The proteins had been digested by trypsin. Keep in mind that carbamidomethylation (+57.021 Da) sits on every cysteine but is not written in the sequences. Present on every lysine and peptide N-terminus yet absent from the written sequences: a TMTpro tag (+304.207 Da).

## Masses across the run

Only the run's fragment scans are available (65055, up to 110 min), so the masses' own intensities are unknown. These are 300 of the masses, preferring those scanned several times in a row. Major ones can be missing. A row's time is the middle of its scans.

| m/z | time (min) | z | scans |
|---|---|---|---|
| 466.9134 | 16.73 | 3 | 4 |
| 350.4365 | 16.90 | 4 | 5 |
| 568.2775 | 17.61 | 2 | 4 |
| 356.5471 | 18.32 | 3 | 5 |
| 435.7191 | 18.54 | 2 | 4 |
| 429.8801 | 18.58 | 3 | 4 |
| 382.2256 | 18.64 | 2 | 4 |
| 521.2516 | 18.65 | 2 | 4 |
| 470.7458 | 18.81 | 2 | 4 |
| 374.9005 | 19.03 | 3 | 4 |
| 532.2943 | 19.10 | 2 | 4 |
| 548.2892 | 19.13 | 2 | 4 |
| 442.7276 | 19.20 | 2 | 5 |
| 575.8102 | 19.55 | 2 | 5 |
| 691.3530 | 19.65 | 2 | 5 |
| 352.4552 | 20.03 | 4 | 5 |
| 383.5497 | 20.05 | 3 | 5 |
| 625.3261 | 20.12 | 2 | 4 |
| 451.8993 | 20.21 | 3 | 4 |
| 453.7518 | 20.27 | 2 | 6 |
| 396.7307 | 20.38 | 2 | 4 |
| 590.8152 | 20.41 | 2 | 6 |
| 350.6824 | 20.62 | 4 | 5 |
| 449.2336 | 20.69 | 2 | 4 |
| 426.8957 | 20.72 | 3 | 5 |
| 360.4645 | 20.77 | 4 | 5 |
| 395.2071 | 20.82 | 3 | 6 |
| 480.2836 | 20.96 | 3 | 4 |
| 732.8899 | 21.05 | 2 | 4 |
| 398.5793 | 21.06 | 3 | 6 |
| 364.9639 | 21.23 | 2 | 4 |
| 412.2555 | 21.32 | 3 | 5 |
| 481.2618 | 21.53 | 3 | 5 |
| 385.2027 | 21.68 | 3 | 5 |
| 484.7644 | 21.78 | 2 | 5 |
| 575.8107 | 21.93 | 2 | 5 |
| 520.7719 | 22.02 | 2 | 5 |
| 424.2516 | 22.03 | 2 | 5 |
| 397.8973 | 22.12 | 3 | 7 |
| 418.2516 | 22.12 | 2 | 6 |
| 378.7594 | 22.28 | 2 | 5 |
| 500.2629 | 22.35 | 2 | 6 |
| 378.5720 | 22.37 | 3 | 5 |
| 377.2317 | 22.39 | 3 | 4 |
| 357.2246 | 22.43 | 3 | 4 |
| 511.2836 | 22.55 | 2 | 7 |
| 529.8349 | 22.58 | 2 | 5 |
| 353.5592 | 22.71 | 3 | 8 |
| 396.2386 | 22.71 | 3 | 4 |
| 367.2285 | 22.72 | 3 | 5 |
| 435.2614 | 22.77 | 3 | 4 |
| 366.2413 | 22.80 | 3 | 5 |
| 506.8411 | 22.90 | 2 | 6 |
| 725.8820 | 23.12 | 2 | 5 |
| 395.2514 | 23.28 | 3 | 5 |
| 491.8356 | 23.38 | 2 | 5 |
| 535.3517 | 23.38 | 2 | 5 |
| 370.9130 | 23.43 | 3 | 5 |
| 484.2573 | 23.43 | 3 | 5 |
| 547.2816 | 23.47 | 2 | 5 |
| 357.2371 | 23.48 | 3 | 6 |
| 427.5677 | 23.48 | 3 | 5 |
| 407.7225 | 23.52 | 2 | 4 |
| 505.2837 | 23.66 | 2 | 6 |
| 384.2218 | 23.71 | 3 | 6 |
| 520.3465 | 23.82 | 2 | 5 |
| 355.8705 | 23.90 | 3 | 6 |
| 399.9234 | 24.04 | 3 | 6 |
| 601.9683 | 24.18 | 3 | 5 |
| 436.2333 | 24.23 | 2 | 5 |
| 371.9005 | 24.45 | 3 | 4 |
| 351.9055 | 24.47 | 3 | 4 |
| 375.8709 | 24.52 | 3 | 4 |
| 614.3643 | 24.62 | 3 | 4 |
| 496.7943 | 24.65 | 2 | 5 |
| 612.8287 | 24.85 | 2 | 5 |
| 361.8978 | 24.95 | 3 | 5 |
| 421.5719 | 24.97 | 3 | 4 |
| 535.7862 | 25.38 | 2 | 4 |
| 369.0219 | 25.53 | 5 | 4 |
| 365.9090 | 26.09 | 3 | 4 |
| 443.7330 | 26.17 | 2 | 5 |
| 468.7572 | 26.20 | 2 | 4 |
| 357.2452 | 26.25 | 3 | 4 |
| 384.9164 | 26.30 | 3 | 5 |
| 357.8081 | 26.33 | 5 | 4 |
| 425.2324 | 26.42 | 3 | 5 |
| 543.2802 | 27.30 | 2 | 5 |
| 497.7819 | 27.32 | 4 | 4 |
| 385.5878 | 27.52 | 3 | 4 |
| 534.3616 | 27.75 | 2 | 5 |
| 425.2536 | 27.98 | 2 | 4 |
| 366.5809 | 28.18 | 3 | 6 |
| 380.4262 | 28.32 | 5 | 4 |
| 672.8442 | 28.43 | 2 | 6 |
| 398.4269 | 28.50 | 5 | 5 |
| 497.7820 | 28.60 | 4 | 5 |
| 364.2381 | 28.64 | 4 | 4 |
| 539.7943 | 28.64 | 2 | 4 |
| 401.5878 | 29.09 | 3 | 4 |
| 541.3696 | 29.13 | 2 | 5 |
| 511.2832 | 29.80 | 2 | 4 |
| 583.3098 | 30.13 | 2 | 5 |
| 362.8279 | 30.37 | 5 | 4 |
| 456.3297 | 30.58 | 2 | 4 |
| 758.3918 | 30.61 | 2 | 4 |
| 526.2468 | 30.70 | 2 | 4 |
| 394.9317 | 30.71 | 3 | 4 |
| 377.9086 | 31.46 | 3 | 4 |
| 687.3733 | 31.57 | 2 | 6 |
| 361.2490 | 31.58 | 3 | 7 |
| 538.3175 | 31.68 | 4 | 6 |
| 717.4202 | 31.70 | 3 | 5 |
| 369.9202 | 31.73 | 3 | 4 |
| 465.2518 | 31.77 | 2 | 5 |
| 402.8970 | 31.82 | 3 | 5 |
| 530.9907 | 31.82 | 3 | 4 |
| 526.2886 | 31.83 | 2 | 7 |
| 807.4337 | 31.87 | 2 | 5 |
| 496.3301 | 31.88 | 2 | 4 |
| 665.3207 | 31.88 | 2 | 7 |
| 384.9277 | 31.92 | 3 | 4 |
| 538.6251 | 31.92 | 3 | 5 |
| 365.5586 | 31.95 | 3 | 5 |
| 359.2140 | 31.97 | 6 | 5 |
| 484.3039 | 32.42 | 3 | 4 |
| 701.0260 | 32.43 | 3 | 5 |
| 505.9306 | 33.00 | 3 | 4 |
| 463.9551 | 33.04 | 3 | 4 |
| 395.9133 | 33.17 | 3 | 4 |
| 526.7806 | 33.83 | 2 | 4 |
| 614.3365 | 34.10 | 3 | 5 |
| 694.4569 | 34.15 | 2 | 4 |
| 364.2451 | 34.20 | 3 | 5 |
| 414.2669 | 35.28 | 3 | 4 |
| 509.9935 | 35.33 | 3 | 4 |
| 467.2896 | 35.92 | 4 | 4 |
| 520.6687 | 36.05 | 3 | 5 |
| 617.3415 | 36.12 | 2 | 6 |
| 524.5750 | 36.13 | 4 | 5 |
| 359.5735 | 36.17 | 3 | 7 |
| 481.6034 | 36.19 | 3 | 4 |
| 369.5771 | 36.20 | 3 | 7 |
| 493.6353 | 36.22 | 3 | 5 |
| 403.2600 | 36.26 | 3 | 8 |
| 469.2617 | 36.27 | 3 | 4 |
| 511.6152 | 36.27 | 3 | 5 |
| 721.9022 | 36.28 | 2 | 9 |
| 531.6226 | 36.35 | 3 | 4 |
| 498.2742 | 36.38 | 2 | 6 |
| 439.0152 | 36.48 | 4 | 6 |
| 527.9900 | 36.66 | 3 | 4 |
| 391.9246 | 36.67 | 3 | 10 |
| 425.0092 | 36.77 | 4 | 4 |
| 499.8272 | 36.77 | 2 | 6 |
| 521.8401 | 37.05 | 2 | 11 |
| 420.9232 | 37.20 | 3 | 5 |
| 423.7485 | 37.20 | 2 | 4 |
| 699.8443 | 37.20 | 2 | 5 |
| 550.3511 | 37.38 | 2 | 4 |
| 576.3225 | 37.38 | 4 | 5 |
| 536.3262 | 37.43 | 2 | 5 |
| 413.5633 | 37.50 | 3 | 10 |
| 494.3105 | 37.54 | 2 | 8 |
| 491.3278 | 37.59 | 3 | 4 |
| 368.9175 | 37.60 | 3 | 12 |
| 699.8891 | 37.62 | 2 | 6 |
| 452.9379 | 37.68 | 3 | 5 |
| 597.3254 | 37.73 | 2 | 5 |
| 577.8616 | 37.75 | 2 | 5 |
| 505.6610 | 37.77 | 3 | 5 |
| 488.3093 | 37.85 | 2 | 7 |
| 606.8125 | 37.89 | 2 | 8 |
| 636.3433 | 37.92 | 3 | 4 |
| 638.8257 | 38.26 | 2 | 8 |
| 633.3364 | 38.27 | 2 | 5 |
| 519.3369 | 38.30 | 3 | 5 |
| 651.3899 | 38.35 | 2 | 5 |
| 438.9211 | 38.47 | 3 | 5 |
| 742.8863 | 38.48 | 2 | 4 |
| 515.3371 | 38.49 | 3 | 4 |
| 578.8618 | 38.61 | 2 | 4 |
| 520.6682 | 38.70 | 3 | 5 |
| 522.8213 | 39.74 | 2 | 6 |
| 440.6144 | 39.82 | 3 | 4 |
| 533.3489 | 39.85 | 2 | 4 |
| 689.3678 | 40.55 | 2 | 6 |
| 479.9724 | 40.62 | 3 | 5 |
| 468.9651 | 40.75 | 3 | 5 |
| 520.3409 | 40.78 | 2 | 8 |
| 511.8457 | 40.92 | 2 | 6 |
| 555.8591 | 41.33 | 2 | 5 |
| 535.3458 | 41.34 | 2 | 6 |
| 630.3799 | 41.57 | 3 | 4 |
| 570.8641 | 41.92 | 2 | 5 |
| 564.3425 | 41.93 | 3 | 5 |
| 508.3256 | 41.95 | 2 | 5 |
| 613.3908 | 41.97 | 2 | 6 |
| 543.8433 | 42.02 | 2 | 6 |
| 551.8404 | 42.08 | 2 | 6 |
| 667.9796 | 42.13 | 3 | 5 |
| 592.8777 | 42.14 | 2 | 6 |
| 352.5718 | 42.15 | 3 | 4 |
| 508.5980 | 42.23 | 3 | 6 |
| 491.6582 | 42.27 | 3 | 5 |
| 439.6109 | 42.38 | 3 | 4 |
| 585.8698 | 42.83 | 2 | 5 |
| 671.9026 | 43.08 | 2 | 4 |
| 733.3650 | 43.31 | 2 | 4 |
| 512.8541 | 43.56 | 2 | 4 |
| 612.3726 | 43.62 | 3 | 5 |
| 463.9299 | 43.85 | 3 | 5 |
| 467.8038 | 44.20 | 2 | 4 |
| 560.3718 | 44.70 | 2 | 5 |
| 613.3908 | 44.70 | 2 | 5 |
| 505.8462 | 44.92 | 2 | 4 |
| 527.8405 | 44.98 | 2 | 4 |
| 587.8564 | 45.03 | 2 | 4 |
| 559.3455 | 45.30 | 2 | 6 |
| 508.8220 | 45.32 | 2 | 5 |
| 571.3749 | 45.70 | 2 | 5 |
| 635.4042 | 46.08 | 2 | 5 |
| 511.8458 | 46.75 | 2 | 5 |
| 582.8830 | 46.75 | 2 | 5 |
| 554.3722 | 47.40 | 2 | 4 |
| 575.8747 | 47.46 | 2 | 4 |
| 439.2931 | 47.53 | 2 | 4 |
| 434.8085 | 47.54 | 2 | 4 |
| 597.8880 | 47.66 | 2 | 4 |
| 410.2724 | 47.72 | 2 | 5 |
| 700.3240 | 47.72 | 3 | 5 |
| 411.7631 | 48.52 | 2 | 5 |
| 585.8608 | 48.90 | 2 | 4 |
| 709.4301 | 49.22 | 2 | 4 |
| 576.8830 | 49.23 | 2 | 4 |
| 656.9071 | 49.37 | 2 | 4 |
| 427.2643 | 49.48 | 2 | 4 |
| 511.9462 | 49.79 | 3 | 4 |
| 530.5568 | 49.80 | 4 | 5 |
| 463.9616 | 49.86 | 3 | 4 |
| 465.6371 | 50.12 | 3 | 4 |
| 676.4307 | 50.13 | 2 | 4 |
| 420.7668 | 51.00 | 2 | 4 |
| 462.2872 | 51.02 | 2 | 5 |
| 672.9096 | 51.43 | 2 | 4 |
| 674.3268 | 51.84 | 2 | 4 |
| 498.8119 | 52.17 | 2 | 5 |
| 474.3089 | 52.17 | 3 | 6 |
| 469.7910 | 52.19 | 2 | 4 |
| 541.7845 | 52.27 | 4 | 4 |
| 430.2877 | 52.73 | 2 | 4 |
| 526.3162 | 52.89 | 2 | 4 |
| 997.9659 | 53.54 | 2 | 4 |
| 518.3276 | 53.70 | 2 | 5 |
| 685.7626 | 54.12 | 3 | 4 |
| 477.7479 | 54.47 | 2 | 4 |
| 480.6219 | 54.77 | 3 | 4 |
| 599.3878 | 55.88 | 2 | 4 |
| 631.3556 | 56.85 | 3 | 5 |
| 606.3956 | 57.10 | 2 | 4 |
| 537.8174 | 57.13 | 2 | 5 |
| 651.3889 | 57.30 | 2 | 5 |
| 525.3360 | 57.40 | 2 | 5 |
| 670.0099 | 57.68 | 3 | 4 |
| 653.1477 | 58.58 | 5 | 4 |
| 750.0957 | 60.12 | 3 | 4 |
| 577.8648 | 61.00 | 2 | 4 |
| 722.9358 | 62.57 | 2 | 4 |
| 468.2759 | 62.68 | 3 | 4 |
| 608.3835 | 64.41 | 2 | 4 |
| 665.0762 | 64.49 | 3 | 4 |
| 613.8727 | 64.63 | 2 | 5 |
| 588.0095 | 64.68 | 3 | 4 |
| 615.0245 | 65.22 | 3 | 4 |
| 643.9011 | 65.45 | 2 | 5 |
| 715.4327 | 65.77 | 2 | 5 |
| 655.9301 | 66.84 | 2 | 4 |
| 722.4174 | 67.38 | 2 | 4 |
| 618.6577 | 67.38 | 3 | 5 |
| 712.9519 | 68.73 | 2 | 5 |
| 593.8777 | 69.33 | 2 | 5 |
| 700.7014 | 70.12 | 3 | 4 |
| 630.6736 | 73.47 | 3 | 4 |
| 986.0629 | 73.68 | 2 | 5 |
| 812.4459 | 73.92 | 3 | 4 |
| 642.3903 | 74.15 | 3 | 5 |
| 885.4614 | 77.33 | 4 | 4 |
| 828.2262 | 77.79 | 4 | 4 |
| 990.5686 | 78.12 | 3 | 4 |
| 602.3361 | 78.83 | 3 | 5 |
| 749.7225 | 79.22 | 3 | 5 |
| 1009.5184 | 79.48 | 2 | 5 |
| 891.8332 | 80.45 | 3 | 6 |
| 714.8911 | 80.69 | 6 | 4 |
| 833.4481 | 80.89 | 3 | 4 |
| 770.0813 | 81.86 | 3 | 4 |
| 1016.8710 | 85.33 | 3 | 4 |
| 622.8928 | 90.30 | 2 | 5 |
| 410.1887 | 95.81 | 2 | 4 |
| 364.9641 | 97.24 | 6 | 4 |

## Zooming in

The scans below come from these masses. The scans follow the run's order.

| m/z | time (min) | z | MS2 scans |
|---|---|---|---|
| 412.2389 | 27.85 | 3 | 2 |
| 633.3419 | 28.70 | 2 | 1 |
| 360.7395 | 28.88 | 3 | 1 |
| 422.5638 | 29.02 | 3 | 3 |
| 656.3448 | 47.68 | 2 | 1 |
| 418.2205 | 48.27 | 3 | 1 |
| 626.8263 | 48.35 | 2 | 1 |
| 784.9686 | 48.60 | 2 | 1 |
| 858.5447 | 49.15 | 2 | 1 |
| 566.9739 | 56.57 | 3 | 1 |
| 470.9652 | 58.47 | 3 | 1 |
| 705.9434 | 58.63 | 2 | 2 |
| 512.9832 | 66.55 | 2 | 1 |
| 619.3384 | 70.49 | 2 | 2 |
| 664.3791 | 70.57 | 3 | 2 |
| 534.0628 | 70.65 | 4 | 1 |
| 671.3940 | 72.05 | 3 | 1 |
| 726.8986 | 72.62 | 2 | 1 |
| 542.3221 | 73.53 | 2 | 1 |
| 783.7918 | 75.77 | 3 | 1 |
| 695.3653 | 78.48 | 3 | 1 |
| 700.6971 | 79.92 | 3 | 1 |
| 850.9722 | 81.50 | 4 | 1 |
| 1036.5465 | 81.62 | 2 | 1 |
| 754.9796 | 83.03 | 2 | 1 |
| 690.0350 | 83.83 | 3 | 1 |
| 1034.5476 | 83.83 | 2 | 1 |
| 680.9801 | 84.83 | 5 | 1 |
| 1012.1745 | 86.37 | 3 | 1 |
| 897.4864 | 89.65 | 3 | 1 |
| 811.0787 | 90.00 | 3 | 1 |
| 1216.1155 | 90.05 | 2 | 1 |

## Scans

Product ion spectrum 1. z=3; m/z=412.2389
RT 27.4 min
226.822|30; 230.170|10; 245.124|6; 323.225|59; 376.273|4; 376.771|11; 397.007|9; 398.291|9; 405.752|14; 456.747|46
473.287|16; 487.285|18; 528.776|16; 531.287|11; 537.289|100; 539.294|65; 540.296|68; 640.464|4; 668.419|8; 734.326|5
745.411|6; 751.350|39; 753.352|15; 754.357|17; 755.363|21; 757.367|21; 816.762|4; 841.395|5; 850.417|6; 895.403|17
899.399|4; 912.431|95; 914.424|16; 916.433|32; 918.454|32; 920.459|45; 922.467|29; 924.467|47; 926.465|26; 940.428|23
Candidate sequences: unidentified

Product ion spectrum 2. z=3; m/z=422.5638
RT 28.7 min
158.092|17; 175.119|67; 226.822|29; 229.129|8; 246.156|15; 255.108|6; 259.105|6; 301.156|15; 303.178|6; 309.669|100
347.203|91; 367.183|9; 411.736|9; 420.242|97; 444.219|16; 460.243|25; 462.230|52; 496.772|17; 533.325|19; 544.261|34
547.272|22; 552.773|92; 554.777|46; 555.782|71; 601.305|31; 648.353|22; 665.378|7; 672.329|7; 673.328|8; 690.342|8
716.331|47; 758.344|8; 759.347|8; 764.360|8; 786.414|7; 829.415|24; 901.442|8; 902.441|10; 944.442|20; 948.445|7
Candidate sequences:
1. DLDRDTAR: confident
Assigned peaks: 309.669: y5(2+) | 420.242: b1 | 347.203: y3 | 175.119: y1 | 462.230: y4 | 716.331: y6-NH3 | 601.305: y5-NH3 | 460.243: b5(2+) | 829.415: y7-NH3 | 648.353: b3 | 533.325: b2 | 158.092: y1-NH3 | 444.219: y4-H2O | 246.156: y2 | 301.156: y5-NH3(2+) | 367.183: y6(2+) | 229.129: y2-NH3

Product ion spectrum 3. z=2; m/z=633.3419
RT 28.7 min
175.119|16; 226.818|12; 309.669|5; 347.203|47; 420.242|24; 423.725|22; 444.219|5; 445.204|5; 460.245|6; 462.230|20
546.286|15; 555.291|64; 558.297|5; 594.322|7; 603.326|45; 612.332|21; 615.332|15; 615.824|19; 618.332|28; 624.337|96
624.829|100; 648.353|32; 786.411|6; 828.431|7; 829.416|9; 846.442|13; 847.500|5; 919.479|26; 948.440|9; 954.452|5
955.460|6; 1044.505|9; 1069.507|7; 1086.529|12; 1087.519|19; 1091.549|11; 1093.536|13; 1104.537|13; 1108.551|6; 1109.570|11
Same neutral mass as scan 2, at another charge and at about the same time. The peaks in common include that scan's b1, b3, b5(2+), y1, y3, y4 and y5(2+).
Candidate sequences:
1. DLDRDTAR: confident
Assigned peaks: 624.829: parent-NH3(2+) | 624.337: parent-H2O(2+) | 347.203: y3 | 648.353: b3 | 618.332: y5 | 919.479: b5 | 420.242: b1 | 423.725: y7(2+) | 462.230: y4 | 175.119: y1 | 546.286: b7(2+) | 846.442: y7 | 829.416: y7-NH3 | 828.431: y7-H2O | 460.245: b5(2+) | 309.669: y5(2+) | 444.219: y4-H2O | 445.204: y4-NH3

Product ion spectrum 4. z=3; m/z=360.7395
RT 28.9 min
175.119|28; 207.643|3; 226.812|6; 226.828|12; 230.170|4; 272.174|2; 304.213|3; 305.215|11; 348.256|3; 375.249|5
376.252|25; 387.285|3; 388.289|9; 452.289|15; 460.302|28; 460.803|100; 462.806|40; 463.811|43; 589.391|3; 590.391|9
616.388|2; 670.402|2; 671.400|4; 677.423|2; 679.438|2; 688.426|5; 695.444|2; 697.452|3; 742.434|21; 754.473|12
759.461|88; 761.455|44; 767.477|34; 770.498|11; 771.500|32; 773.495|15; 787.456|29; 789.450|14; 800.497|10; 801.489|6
Candidate sequences: unknown

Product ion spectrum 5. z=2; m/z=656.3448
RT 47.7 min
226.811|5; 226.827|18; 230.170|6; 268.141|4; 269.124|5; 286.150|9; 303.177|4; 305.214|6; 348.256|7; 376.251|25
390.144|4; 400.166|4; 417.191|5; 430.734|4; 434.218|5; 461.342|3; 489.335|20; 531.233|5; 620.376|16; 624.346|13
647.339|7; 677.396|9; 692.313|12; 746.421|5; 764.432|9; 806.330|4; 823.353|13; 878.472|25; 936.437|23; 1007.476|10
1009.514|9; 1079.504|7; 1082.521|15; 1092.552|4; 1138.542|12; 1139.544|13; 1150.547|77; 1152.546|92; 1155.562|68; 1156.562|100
Candidate sequences:
1. ALMGSNMQR: confident
Assigned peaks: 376.251: b1 | 878.472: b6 | 936.437: y8 | 489.335: b2 | 620.376: b3 | 823.353: y7 | 692.313: y6 | 764.432: b5 | 677.396: b4 | 286.150: y2-NH3 | 1009.514: b7 | 348.256: a1 | 647.339: parent-H2O(2+) | 305.214: cleaved tag | 746.421: b5-H2O | 531.233: y4-NH3 | 434.218: y3 | 417.191: y3-NH3 | 303.177: y2 | 390.144: int. MGSN | 806.330: y7-NH3 | 461.342: a2

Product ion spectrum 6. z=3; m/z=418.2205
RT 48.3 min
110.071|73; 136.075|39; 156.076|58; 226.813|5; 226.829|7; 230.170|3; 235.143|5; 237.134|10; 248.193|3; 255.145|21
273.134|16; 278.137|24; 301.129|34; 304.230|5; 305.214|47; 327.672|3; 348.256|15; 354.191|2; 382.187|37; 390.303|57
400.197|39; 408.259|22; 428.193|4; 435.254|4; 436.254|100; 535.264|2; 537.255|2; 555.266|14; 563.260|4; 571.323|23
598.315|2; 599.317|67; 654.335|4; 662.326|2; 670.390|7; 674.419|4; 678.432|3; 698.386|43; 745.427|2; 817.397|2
Candidate sequences:
1. MYVHYVH: confident
Assigned peaks: 436.254: b1 | 110.071: H immonium | 599.317: b2 | 156.076: y1 | 305.214: cleaved tag | 698.386: b3 | 400.197: y3-H2O | 136.075: Y immonium | 301.129: int. HY | 278.137: y4(2+) | 571.323: a2 | 408.259: a1 | 255.145: y2 | 273.134: int. HY-CO | 555.266: y4 | 237.134: y2-H2O | 670.390: a3 | 563.260: int. YVHY | 654.335: y5 | 327.672: y5(2+) | 537.255: y4-H2O | 817.397: y6

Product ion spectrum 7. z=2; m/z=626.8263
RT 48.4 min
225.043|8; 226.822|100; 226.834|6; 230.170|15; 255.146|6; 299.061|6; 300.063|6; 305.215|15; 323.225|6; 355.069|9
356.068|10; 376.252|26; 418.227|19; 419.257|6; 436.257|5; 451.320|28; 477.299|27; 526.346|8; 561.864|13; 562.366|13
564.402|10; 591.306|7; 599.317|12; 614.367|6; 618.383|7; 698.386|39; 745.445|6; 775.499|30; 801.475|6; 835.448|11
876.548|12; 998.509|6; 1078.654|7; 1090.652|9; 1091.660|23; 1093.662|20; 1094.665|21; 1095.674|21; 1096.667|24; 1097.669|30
Same neutral mass as scan 6, at another charge and at about the same time. Shared peaks include scan 6's b1, b2, b3 and y2.
Candidate sequences:
1. MYVHYVH: fairly confident
Assigned peaks: 698.386: b3 | 418.227: b4(2+) | 305.215: cleaved tag | 599.317: b2 | 835.448: b4 | 998.509: b5 | 255.146: y2 | 436.257: b1

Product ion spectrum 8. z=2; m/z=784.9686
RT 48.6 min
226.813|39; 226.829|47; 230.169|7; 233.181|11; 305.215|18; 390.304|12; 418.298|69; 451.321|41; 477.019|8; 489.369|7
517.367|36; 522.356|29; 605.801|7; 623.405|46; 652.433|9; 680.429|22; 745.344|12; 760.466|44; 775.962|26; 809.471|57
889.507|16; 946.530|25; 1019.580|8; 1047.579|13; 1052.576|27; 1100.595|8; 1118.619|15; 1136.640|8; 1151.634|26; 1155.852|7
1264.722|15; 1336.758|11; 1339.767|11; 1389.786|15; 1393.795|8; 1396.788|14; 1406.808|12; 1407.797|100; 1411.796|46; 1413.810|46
Candidate sequences:
1. LVYEHTAK: confident
Assigned peaks: 418.298: b1 | 809.471: b4 | 623.405: y3 | 760.466: y4 | 451.321: y1 | 517.367: b2 | 522.356: y2 | 1052.576: y6 | 775.962: parent-H2O(2+) | 1151.634: y7 | 946.530: b5 | 680.429: b3 | 305.215: cleaved tag | 889.507: y5 | 1118.619: b7 | 1047.579: b6 | 390.304: a1 | 652.433: a3 | 1019.580: a6 | 1100.595: b7-H2O | 489.369: a2

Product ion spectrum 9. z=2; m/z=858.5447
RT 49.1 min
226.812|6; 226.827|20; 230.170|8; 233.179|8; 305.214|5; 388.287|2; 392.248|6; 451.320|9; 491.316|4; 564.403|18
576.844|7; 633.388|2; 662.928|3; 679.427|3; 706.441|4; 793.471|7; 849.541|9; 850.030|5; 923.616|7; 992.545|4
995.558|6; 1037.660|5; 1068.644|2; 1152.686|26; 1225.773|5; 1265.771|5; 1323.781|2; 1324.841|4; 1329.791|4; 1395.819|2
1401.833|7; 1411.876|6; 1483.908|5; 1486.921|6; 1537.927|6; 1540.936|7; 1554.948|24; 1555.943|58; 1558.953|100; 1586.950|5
Candidate sequences:
1. SVKNDLK: confident
Assigned peaks: 1152.686: b5 | 564.403: y2 | 451.320: y1 | 849.541: parent-H2O(2+) | 923.616: b3 | 793.471: y4 | 576.844: b5(2+) | 392.248: b1 | 305.214: cleaved tag | 850.030: parent-NH3(2+) | 1265.771: b6 | 1037.660: b4 | 1225.773: y5 | 491.316: b2 | 1324.841: y6 | 679.427: y3 | 662.928: y6(2+) | 633.388: b6(2+)

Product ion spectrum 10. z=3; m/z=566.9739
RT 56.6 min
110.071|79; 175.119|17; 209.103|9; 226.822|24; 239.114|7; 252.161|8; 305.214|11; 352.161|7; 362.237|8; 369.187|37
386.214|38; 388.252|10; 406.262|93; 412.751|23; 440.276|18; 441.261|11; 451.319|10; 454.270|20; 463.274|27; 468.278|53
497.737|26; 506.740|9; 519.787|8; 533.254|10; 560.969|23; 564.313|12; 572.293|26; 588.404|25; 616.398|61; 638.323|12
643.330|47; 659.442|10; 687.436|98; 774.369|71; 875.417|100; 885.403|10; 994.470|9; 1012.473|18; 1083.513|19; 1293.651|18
Candidate sequences:
1. TPIAHTMAWPNR: confident
Assigned peaks: 875.417: y7 | 687.436: b4 | 406.262: b1 | 110.071: H immonium | 774.369: y6 | 616.398: b3 | 643.330: y5 | 386.214: y3 | 369.187: y3-NH3 | 463.274: b6(2+) | 572.293: y4 | 497.737: y8-H2O(2+) | 588.404: a3 | 412.751: b5(2+) | 560.969: parent-H2O(3+) | 454.270: b6-H2O(2+) | 1083.513: y9 | 1293.651: y11 | 1012.473: y8 | 175.119: y1 | 564.313: b8(2+) | 638.323: y11-H2O(2+) | 305.214: cleaved tag | 659.442: a4 | 533.254: y9-H2O(2+) | 994.470: y8-H2O | 209.103: int. AH | 506.740: y8(2+) | 519.787: b7-H2O(2+) | 239.114: int. HT

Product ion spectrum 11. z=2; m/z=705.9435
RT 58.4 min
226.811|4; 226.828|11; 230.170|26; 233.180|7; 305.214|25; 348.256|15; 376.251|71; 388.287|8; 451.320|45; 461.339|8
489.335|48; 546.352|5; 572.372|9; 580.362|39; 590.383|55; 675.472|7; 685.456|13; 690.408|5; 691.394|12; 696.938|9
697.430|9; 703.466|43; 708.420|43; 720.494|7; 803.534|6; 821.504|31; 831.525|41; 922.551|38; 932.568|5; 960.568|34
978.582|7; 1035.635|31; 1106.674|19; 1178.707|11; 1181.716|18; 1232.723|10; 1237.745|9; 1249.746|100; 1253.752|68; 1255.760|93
Candidate sequences:
1. ALTLQEK: confident
Assigned peaks: 376.251: b1 | 590.383: b3 | 489.335: b2 | 451.320: y1 | 708.420: y3 | 703.466: b4 | 831.525: b5 | 580.362: y2 | 922.551: y5 | 960.568: b6 | 821.504: y4 | 1035.635: y6 | 305.214: cleaved tag | 348.256: a1 | 685.456: b4-H2O | 691.394: y3-NH3 | 697.430: parent-NH3(2+) | 696.938: parent-H2O(2+) | 572.372: b3-H2O | 461.339: a2 | 675.472: a4 | 803.534: a5 | 690.408: y3-H2O | 932.568: a6

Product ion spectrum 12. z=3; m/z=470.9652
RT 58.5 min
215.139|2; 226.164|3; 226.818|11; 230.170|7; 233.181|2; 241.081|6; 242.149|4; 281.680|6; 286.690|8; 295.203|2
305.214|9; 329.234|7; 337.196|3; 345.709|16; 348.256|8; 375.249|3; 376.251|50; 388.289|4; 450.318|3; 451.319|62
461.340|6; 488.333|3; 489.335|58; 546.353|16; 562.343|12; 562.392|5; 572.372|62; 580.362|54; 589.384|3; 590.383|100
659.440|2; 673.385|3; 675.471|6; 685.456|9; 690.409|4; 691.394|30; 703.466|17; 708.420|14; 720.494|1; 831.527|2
Same neutral mass as scan 11, at another charge and at about the same time. The peaks in common include that scan's b1, b2, b3, b4, b5, y1, y2 and y3.
Candidate sequences:
1. ALTLQEK: confident
Assigned peaks: 590.383: b3 | 451.319: y1 | 572.372: b3-H2O | 489.335: b2 | 580.362: y2 | 376.251: b1 | 691.394: y3-NH3 | 703.466: b4 | 345.709: y3-H2O(2+) | 708.420: y3 | 305.214: cleaved tag | 685.456: b4-H2O | 348.256: a1 | 461.340: a2 | 675.471: a4 | 281.680: y2-H2O(2+) | 562.392: a3 | 690.409: y3-H2O | 242.149: int. LQ | 226.164: y1(2+) | 215.139: int. LT | 831.527: b5

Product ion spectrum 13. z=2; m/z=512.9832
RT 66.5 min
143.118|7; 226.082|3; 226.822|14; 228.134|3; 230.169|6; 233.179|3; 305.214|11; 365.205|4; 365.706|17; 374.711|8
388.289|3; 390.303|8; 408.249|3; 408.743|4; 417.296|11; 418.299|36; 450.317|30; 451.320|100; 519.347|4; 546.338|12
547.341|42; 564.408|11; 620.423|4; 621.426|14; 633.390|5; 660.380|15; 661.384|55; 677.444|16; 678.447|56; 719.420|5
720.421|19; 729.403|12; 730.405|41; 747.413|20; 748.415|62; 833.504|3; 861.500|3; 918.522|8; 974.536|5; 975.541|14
Candidate sequences: no reliable match
Some peaks fit a peptide that may have been co-isolated: LENSLGGIK/3 at m/z 513.65, with 451.320: y1 | 547.341: b2 | 564.408: y2 | 621.426: y3 | 661.384: b3 | 678.447: y4 | 748.415: b4 | 861.500: b5 | 918.522: b6 | 975.541: b7

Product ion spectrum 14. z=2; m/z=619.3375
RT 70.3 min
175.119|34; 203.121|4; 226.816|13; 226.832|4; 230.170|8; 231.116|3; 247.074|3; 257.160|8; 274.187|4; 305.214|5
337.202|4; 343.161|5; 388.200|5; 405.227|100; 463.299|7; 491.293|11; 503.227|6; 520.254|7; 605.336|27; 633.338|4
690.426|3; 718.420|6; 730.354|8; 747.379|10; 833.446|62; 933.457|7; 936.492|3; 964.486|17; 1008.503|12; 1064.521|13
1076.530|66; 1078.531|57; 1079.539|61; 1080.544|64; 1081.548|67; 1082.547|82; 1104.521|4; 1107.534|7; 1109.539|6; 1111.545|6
Candidate sequences:
1. WNIDMVR: confident
Assigned peaks: 405.227: y3 | 833.446: b4 | 175.119: y1 | 605.336: b2 | 964.486: b5 | 491.293: b1 | 747.379: y6 | 730.354: y6-NH3 | 257.160: y2-NH3 | 520.254: y4 | 463.299: a1 | 718.420: b3 | 503.227: y4-NH3 | 305.214: cleaved tag | 343.161: int. NID | 388.200: y3-NH3 | 633.338: y5 | 274.187: y2 | 690.426: a3 | 936.492: a5

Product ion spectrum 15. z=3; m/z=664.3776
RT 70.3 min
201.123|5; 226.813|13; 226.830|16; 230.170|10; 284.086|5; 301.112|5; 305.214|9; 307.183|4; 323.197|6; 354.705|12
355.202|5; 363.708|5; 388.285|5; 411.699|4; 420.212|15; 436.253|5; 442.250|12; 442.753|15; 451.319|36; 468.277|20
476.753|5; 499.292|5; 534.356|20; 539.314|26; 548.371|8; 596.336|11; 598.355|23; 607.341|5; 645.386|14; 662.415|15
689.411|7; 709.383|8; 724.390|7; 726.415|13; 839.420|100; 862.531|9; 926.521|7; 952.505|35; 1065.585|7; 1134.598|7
Candidate sequences:
1. YAGQDLISLQM(ox)K: confident
Assigned peaks: 839.420: b5 | 451.319: y1 | 952.505: b6 | 539.314: b2 | 598.355: y2 | 534.356: y2-CH4SO | 468.277: b1 | 662.415: y3-CH4SO | 726.415: y3 | 596.336: b3 | 862.531: y5-CH4SO | 305.214: cleaved tag | 709.383: y3-NH3 | 926.521: y5 | 1065.585: b7 | 724.390: b4 | 1134.598: b8-H2O | 355.202: y3-NH3(2+) | 363.708: y3(2+) | 301.112: int. GQD | 201.123: int. IS

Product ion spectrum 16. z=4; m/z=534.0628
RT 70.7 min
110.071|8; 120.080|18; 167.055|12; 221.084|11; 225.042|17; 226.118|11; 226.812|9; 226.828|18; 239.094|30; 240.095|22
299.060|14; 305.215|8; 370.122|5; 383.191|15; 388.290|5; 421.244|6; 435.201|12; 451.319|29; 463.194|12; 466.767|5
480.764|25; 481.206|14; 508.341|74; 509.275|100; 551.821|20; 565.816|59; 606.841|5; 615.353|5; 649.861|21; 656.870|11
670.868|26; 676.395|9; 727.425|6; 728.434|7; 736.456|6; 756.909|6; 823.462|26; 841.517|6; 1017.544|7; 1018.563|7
Candidate sequences:
1. QATAFHGIPAVDLGK: confident
Assigned peaks: 509.275: b7(2+) | 508.341: y2 | 565.816: b8(2+) | 451.319: y1 | 823.462: b5 | 480.764: b6(2+) | 649.861: b10(2+) | 120.080: F immonium | 383.191: int. PAVD | 676.395: b4 | 110.071: H immonium | 305.215: cleaved tag | 1017.544: b7 | 756.909: b12(2+) | 736.456: y4

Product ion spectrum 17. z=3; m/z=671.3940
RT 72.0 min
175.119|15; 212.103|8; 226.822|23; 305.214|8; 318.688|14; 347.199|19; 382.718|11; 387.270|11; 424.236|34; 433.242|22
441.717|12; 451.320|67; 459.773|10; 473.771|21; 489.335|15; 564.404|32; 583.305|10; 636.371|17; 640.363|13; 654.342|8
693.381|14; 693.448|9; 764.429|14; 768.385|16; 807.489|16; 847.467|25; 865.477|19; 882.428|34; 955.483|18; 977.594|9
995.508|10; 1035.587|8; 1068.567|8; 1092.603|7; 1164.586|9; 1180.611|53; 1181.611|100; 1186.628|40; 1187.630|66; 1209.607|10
Candidate sequences:
1. LAM(ox)GATVAGLNEIK: confident
Assigned peaks: 451.320: y1 | 564.404: y2 | 847.467: b6-H2O | 865.477: b6 | 636.371: b3 | 807.489: y4 | 489.335: b2 | 764.429: b5 | 693.448: y3 | 977.594: y6 | 1035.587: b8 | 305.214: cleaved tag | 1092.603: b9
Probably co-isolated: TAYWELVR/2 at m/z 671.38, with 175.119: y1 | 387.270: y3 | 640.363: b3 | 955.483: b5 | 1068.567: b6

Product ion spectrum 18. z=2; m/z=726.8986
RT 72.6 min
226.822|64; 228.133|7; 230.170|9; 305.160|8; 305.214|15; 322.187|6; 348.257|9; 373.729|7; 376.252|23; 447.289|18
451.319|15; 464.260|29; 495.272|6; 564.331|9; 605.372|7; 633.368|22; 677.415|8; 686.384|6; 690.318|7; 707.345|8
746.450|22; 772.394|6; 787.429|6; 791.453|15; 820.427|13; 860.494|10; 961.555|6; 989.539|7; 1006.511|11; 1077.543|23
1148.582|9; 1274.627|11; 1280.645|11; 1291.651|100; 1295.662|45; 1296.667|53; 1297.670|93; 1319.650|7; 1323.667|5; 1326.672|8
Candidate sequences:
1. AAWINEAAFR: confident
Assigned peaks: 464.260: y4 | 376.252: b1 | 1077.543: y9 | 633.368: b3 | 746.450: b4 | 447.289: b2 | 305.214: cleaved tag | 820.427: y7 | 1006.511: y8 | 860.494: b5 | 348.257: a1 | 305.160: y2-NH3 | 707.345: y6 | 989.539: b6 | 605.372: a3 | 690.318: y6-NH3 | 322.187: y2

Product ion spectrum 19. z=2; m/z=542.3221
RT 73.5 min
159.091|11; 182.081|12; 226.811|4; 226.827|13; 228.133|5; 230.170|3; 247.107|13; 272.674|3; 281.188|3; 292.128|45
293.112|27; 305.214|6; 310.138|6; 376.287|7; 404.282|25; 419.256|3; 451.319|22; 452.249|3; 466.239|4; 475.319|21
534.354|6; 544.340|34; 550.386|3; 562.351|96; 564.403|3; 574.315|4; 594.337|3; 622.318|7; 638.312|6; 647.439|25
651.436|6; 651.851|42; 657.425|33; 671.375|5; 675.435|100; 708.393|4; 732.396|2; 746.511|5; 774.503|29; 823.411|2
Candidate sequences:
1. VASLVQY: confident
Assigned peaks: 675.435: b4 | 562.351: b3 | 292.128: y2-H2O | 544.340: b3-H2O | 657.425: b4-H2O | 774.503: b5 | 293.112: y2-NH3 | 647.439: a4 | 404.282: b1 | 475.319: b2 | 182.081: y1 | 376.287: a1 | 310.138: y2 | 305.214: cleaved tag | 534.354: a3 | 746.511: a5 | 228.133: int. VQ

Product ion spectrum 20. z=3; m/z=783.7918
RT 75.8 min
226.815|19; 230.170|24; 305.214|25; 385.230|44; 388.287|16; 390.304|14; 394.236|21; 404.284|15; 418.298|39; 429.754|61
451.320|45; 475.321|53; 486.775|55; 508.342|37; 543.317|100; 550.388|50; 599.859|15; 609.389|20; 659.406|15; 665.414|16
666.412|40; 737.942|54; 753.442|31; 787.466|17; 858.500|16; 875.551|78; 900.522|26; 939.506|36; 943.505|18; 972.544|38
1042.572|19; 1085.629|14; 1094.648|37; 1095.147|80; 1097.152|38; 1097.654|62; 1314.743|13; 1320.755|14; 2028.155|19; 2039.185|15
Candidate sequences:
1. VAPSQANILVLGESGTGK: confident
Assigned peaks: 475.321: b2 | 451.320: y1 | 666.412: y4 | 972.544: b7 | 508.342: y2 | 939.506: y7 | 753.442: y5 | 305.214: cleaved tag | 609.389: y3 | 787.466: b5 | 858.500: b6 | 404.284: b1 | 659.406: b4 | 1085.629: b8

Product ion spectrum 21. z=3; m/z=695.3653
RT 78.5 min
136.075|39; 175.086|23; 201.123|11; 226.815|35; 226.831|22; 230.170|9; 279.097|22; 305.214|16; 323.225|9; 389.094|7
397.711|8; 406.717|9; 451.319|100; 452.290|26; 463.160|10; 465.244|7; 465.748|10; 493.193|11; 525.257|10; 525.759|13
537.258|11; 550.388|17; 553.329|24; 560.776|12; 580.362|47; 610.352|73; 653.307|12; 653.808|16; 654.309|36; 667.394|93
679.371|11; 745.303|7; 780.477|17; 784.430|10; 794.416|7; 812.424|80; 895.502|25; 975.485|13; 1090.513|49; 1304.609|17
Candidate sequences:
1. FTGW(ox)YDVDLSEK: fairly confident
Assigned peaks: 451.319: y1 | 667.394: y3 | 812.424: b4 | 610.352: b3 | 1090.513: b6 | 580.362: y2 | 136.075: Y immonium | 895.502: y5 | 553.329: b2 | 279.097: int. YD | 1304.609: b8 | 780.477: y4 | 305.214: cleaved tag | 975.485: b5 | 201.123: int. LS | 493.193: int. YDVD | 784.430: a4 | 794.416: b4-H2O

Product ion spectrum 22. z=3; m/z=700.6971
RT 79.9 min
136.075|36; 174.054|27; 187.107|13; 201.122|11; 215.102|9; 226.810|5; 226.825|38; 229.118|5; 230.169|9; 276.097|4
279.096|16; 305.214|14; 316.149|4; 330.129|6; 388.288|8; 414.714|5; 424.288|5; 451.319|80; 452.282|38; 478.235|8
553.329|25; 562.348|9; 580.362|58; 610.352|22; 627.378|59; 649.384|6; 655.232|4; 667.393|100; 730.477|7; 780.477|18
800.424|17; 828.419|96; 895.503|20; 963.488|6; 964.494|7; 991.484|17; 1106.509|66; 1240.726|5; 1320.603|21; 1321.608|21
Relative to scan 21, the neutral mass is about 16.00 Da heavier. Recurring here: that scan's b2, b3, y1, y2, y3, y4 and y5. Moved by the same mass: scan 21's b4 to 828.419, b5 to 991.484, b6 to 1106.509, b8 to 1320.603.
Candidate sequences:
1. FTGW(diox)YDVDLSEK: fairly confident
Assigned peaks: 667.393: y3 | 828.419: b4 | 451.319: y1 | 1106.509: b6 | 580.362: y2 | 452.282: b1 | 136.075: Y immonium | 553.329: b2 | 610.352: b3 | 1321.608: b8 M+1 | 1320.603: b8 | 895.503: y5 | 780.477: y4 | 800.424: a4 | 991.484: b5 | 279.096: int. YD | 305.214: cleaved tag | 187.107: int. DV-CO | 201.122: int. LS | 562.348: y2-H2O | 215.102: int. DV | 964.494: a5 M+1 | 649.384: y3-H2O | 330.129: int. DVD | 963.488: a5 | 229.118: int. DL | 424.288: a1 | 276.097: int. GW(diox) | 316.149: int. DLS

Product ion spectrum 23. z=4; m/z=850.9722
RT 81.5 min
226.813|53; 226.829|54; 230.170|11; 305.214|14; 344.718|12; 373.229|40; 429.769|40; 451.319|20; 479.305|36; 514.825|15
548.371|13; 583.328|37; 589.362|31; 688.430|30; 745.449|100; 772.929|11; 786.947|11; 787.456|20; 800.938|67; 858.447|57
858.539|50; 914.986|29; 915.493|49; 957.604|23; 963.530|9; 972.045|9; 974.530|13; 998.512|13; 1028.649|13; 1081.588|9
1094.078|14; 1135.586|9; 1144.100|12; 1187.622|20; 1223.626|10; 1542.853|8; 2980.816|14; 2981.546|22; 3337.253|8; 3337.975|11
Candidate sequences:
1. VNAVGLVASTENLIN(deam)GSATKPGDVHTAR: tentative
Assigned peaks: 745.449: b5 | 800.938: y13(2+) | 858.447: y14(2+) | 858.539: b6 | 915.493: y15(2+) M+1 | 583.328: y5 | 589.362: b3 | 688.430: b4 | 914.986: y15(2+) | 957.604: b7 | 305.214: cleaved tag | 1028.649: b8

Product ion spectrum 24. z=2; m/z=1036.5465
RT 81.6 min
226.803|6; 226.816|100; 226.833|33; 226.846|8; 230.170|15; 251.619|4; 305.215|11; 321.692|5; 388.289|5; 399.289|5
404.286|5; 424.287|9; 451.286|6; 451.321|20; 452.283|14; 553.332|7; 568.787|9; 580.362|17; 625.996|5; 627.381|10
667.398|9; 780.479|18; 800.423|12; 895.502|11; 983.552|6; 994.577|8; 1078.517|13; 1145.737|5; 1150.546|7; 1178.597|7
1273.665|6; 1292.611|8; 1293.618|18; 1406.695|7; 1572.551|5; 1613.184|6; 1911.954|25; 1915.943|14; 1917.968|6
Relative to scan 21, this peptide measures about 12.00 Da lighter. Shared peaks include scan 21's b2, y1, y2, y3, y4 and y5. Moved by the same mass: scan 21's b4 to 800.423, b6 to 1078.517, b8 to 1292.611.
Candidate sequences:
1. FTGW(kyn)YDVDLSEK: fairly confident
Assigned peaks: 451.321: y1 | 780.479: y4 | 580.362: y2 | 452.283: b1 | 1078.517: b6 | 800.423: b4 | 305.215: cleaved tag | 895.502: y5 | 667.398: y3 | 424.287: a1 | 994.577: y6 | 1292.611: b8 | 553.332: b2

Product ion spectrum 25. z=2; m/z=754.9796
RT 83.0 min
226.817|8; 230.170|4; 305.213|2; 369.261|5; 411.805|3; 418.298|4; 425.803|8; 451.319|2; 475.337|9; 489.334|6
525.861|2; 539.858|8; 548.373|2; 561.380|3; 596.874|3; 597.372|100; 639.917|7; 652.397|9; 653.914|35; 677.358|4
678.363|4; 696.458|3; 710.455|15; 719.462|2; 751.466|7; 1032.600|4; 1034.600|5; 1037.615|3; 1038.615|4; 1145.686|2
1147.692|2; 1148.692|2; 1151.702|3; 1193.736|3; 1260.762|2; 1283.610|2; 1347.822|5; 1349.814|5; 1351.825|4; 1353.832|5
Candidate sequences:
1. KIVEDLLA: tentative
Assigned peaks: 597.372: b5(2+) | 653.914: b6(2+) | 710.455: b7(2+) | 539.858: b4(2+) | 1193.736: b5 | 305.213: cleaved tag

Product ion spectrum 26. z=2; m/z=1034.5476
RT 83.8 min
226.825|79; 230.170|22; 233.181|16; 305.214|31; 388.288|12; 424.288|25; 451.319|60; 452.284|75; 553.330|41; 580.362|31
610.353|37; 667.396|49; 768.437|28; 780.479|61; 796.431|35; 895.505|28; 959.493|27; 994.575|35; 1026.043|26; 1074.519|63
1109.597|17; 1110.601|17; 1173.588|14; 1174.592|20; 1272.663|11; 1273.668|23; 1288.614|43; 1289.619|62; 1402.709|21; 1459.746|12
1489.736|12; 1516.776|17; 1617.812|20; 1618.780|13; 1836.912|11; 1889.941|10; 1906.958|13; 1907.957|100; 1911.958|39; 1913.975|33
Relative to scan 24, the neutral mass is about 4.00 Da lighter. The peaks in common include scan 24's b1, b2, y1, y2, y3, y4, y5 and y6. Shifted by that mass: that scan's b4 to 796.431, b6 to 1074.519, b8 to 1288.614.
Candidate sequences:
1. FTGWYDVDLSEK: confident
Assigned peaks: 452.284: b1 | 1074.519: b6 | 1289.619: b8 M+1 | 780.479: y4 | 451.319: y1 | 667.396: y3 | 1288.614: b8 | 553.330: b2 | 610.353: b3 | 796.431: b4 | 994.575: y6 | 580.362: y2 | 305.214: cleaved tag | 895.505: y5 | 768.437: a4 | 959.493: b5 | 1026.043: parent-NH3(2+) | 424.288: a1 | 1174.592: b7 M+1 | 1110.601: y7 M+1 | 1109.597: y7 | 1173.588: b7 | 1272.663: y8

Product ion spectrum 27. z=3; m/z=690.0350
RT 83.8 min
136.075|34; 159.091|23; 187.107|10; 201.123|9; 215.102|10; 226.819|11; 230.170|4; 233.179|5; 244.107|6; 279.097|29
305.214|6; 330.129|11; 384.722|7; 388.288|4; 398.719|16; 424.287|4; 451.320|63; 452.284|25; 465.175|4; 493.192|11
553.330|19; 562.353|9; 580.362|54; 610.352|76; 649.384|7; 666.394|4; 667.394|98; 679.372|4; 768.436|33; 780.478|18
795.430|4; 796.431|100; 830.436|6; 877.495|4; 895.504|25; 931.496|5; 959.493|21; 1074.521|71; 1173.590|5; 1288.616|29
The same neutral mass as scan 26, in a different charge state and at about the same time. Recurring here: scan 26's b6, b7, b8, y1, y2, y3, y4 and y5.
Candidate sequences:
1. FTGWYDVDLSEK: confident
Assigned peaks: 796.431: b4 | 667.394: y3 | 610.352: b3 | 1074.521: b6 | 451.320: y1 | 580.362: y2 | 136.075: Y immonium | 768.436: a4 | 279.097: int. YD | 1288.616: b8 | 452.284: b1 | 895.504: y5 | 159.091: W immonium | 959.493: b5 | 553.330: b2 | 780.478: y4 | 493.192: int. YDVD | 330.129: int. DVD | 215.102: int. DV | 187.107: int. DV-CO | 201.123: int. LS | 562.353: y2-H2O | 649.384: y3-H2O | 305.214: cleaved tag | 244.107: int. GW | 931.496: a5 | 1173.590: b7 | 465.175: int. WYD | 424.287: a1 | 877.495: y5-H2O

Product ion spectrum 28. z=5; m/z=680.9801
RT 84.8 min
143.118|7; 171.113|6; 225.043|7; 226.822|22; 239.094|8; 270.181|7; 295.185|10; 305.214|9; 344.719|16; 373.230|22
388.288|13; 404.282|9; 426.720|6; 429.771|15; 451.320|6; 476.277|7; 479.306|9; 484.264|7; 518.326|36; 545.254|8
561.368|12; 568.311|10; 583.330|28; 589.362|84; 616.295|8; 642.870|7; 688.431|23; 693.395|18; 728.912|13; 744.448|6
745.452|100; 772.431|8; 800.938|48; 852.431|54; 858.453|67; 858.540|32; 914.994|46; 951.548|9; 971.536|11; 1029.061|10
Candidate sequences:
1. VNAVGLVASTENLIN(deam)GSATKPGDVHTAR: confident
Assigned peaks: 745.452: b5 | 589.362: b3 | 858.453: y14(2+) | 852.431: y8 | 800.938: y13(2+) | 914.994: y15(2+) | 518.326: b2 | 858.540: b6 | 583.330: y5 | 688.431: b4 | 693.395: y10(2+) | 728.912: y11(2+) | 561.368: a3 | 971.536: y16(2+) | 404.282: b1 | 305.214: cleaved tag | 772.431: y12(2+) | 270.181: int. VGL | 642.870: y9(2+) | 143.118: int. AV-CO | 484.264: y4 | 426.720: y8(2+) | 171.113: int. AV

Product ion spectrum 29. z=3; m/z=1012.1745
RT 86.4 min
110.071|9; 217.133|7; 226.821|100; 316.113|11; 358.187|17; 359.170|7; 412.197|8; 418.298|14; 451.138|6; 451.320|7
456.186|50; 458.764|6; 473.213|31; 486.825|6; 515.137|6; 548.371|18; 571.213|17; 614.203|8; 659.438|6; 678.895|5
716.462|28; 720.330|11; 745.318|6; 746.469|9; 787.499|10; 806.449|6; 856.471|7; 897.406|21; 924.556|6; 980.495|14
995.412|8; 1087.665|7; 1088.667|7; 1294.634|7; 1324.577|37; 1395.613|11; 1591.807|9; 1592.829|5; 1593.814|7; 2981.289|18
Candidate sequences:
1. ILQSILDANTEHAPAYGTDEWTER: fairly confident
Assigned peaks: 1324.577: y11 | 418.298: b1 | 1395.613: y12 | 720.330: y5 | 110.071: H immonium | 746.469: b4 | 1088.667: b7 M+1 | 1087.665: b7 | 659.438: b3

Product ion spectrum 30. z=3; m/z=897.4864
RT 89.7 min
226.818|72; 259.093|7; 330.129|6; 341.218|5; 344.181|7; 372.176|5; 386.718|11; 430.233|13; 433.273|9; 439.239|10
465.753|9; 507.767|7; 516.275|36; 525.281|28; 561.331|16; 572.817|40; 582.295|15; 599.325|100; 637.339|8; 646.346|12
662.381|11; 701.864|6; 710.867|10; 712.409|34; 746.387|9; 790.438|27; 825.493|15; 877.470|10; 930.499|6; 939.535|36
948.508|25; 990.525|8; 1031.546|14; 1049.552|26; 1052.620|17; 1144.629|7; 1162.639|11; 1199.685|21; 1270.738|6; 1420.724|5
Candidate sequences:
1. QQTQSATLEEAFINLLPQAQR: confident
Assigned peaks: 599.325: y5 | 939.535: y8 | 712.409: y6 | 790.438: b4 | 1049.552: b7 | 948.508: b6 | 1199.685: y10 | 1052.620: y9 | 561.331: b2 | 582.295: y5-NH3 | 825.493: y7 | 1031.546: b7-H2O | 1162.639: b8 | 662.381: b3 | 877.470: b5 | 433.273: b1 | 344.181: int. TLE | 1144.629: b8-H2O | 259.093: int. EE | 930.499: b6-H2O | 330.129: int. EEA | 341.218: int. INL | 372.176: int. LEE | 1420.724: b10

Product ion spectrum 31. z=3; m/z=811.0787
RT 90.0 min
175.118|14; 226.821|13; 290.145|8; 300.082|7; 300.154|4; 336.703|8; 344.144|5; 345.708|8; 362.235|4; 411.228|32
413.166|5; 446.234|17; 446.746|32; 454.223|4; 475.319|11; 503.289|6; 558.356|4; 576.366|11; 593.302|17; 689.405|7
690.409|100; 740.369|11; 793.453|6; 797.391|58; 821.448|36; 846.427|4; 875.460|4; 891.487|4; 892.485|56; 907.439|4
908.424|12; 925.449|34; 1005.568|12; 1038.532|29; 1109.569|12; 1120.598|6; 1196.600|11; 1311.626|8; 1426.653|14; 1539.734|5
Candidate sequences:
1. GLTNMALDDSALQGFFGVDR: confident
Assigned peaks: 690.409: b4 | 797.391: y7 | 892.485: b6 | 821.448: b5 | 925.449: y8 | 1038.532: y9 | 593.302: y5 | 446.234: y4 | 1426.653: y13 | 175.118: y1 | 908.424: y8-NH3 | 1109.569: y10 | 1005.568: b7 | 576.366: b3 | 1196.600: y11 | 740.369: y6 | 475.319: b2 | 1311.626: y12 | 290.145: y2 | 1120.598: b8 | 793.453: a5 | 1539.734: y14 | 344.144: int. LDD | 907.439: y8-H2O | 875.460: b6-NH3 | 454.223: y8-H2O(2+) | 362.235: b1 | 558.356: b3-H2O | 300.154: int. ALD

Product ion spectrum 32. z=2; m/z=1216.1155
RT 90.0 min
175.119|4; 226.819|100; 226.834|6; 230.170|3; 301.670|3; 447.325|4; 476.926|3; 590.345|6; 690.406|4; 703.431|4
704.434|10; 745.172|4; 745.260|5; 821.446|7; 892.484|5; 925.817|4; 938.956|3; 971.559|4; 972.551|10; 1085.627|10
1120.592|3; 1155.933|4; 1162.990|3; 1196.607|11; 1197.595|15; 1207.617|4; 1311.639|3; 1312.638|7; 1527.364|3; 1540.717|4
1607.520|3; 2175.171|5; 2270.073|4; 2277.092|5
Same neutral mass as scan 31, at another charge and at about the same time. Recurring here: scan 31's b4, b5, b6, b8, y1, y11 and y12.
Candidate sequences:
1. GLTNMALDDSALQGFFGVDR: fairly confident
Assigned peaks: 1196.607: y11 | 821.446: b5 | 892.484: b6 | 447.325: a2 | 175.119: y1 | 690.406: b4 | 1311.639: y12 | 1120.592: b8

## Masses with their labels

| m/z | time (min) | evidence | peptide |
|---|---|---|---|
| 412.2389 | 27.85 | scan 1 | not assigned |
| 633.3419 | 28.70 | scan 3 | DLDRDTAR |
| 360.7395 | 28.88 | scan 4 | not assigned |
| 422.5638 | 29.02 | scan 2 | DLDRDTAR |
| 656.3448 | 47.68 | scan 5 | ALMGSNMQR |
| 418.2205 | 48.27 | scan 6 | MYVHYVH |
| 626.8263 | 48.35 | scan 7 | MYVHYVH |
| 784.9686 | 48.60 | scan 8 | LVYEHTAK |
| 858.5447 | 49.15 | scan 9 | SVKNDLK |
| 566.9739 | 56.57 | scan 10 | TPIAHTMAWPNR |
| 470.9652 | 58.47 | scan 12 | ALTLQEK |
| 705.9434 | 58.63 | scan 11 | ALTLQEK |
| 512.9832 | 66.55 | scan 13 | not assigned |
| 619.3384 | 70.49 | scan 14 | WNIDMVR |
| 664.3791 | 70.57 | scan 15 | YAGQDLISLQM(ox)K |
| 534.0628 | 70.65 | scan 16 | QATAFHGIPAVDLGK |
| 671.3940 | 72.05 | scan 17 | LAM(ox)GATVAGLNEIK |
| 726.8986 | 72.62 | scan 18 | AAWINEAAFR |
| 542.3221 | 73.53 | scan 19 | VASLVQY |
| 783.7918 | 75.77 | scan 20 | VAPSQANILVLGESGTGK |
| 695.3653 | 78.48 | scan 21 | FTGW(ox)YDVDLSEK |
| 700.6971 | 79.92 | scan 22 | FTGW(diox)YDVDLSEK |
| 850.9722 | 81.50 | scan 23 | VNAVGLVASTENLIN(deam)GSATKPGDVHTAR (only a guess) |
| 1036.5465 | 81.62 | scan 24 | FTGW(kyn)YDVDLSEK |
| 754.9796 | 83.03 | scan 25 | KIVEDLLA (uncertain) |
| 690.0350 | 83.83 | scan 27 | FTGWYDVDLSEK |
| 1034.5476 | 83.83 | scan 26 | FTGWYDVDLSEK |
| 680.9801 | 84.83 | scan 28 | VNAVGLVASTENLIN(deam)GSATKPGDVHTAR |
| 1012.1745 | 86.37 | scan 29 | ILQSILDANTEHAPAYGTDEWTER |
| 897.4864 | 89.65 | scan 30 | QQTQSATLEEAFINLLPQAQR |
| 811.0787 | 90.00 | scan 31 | GLTNMALDDSALQGFFGVDR |
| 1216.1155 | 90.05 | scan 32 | GLTNMALDDSALQGFFGVDR |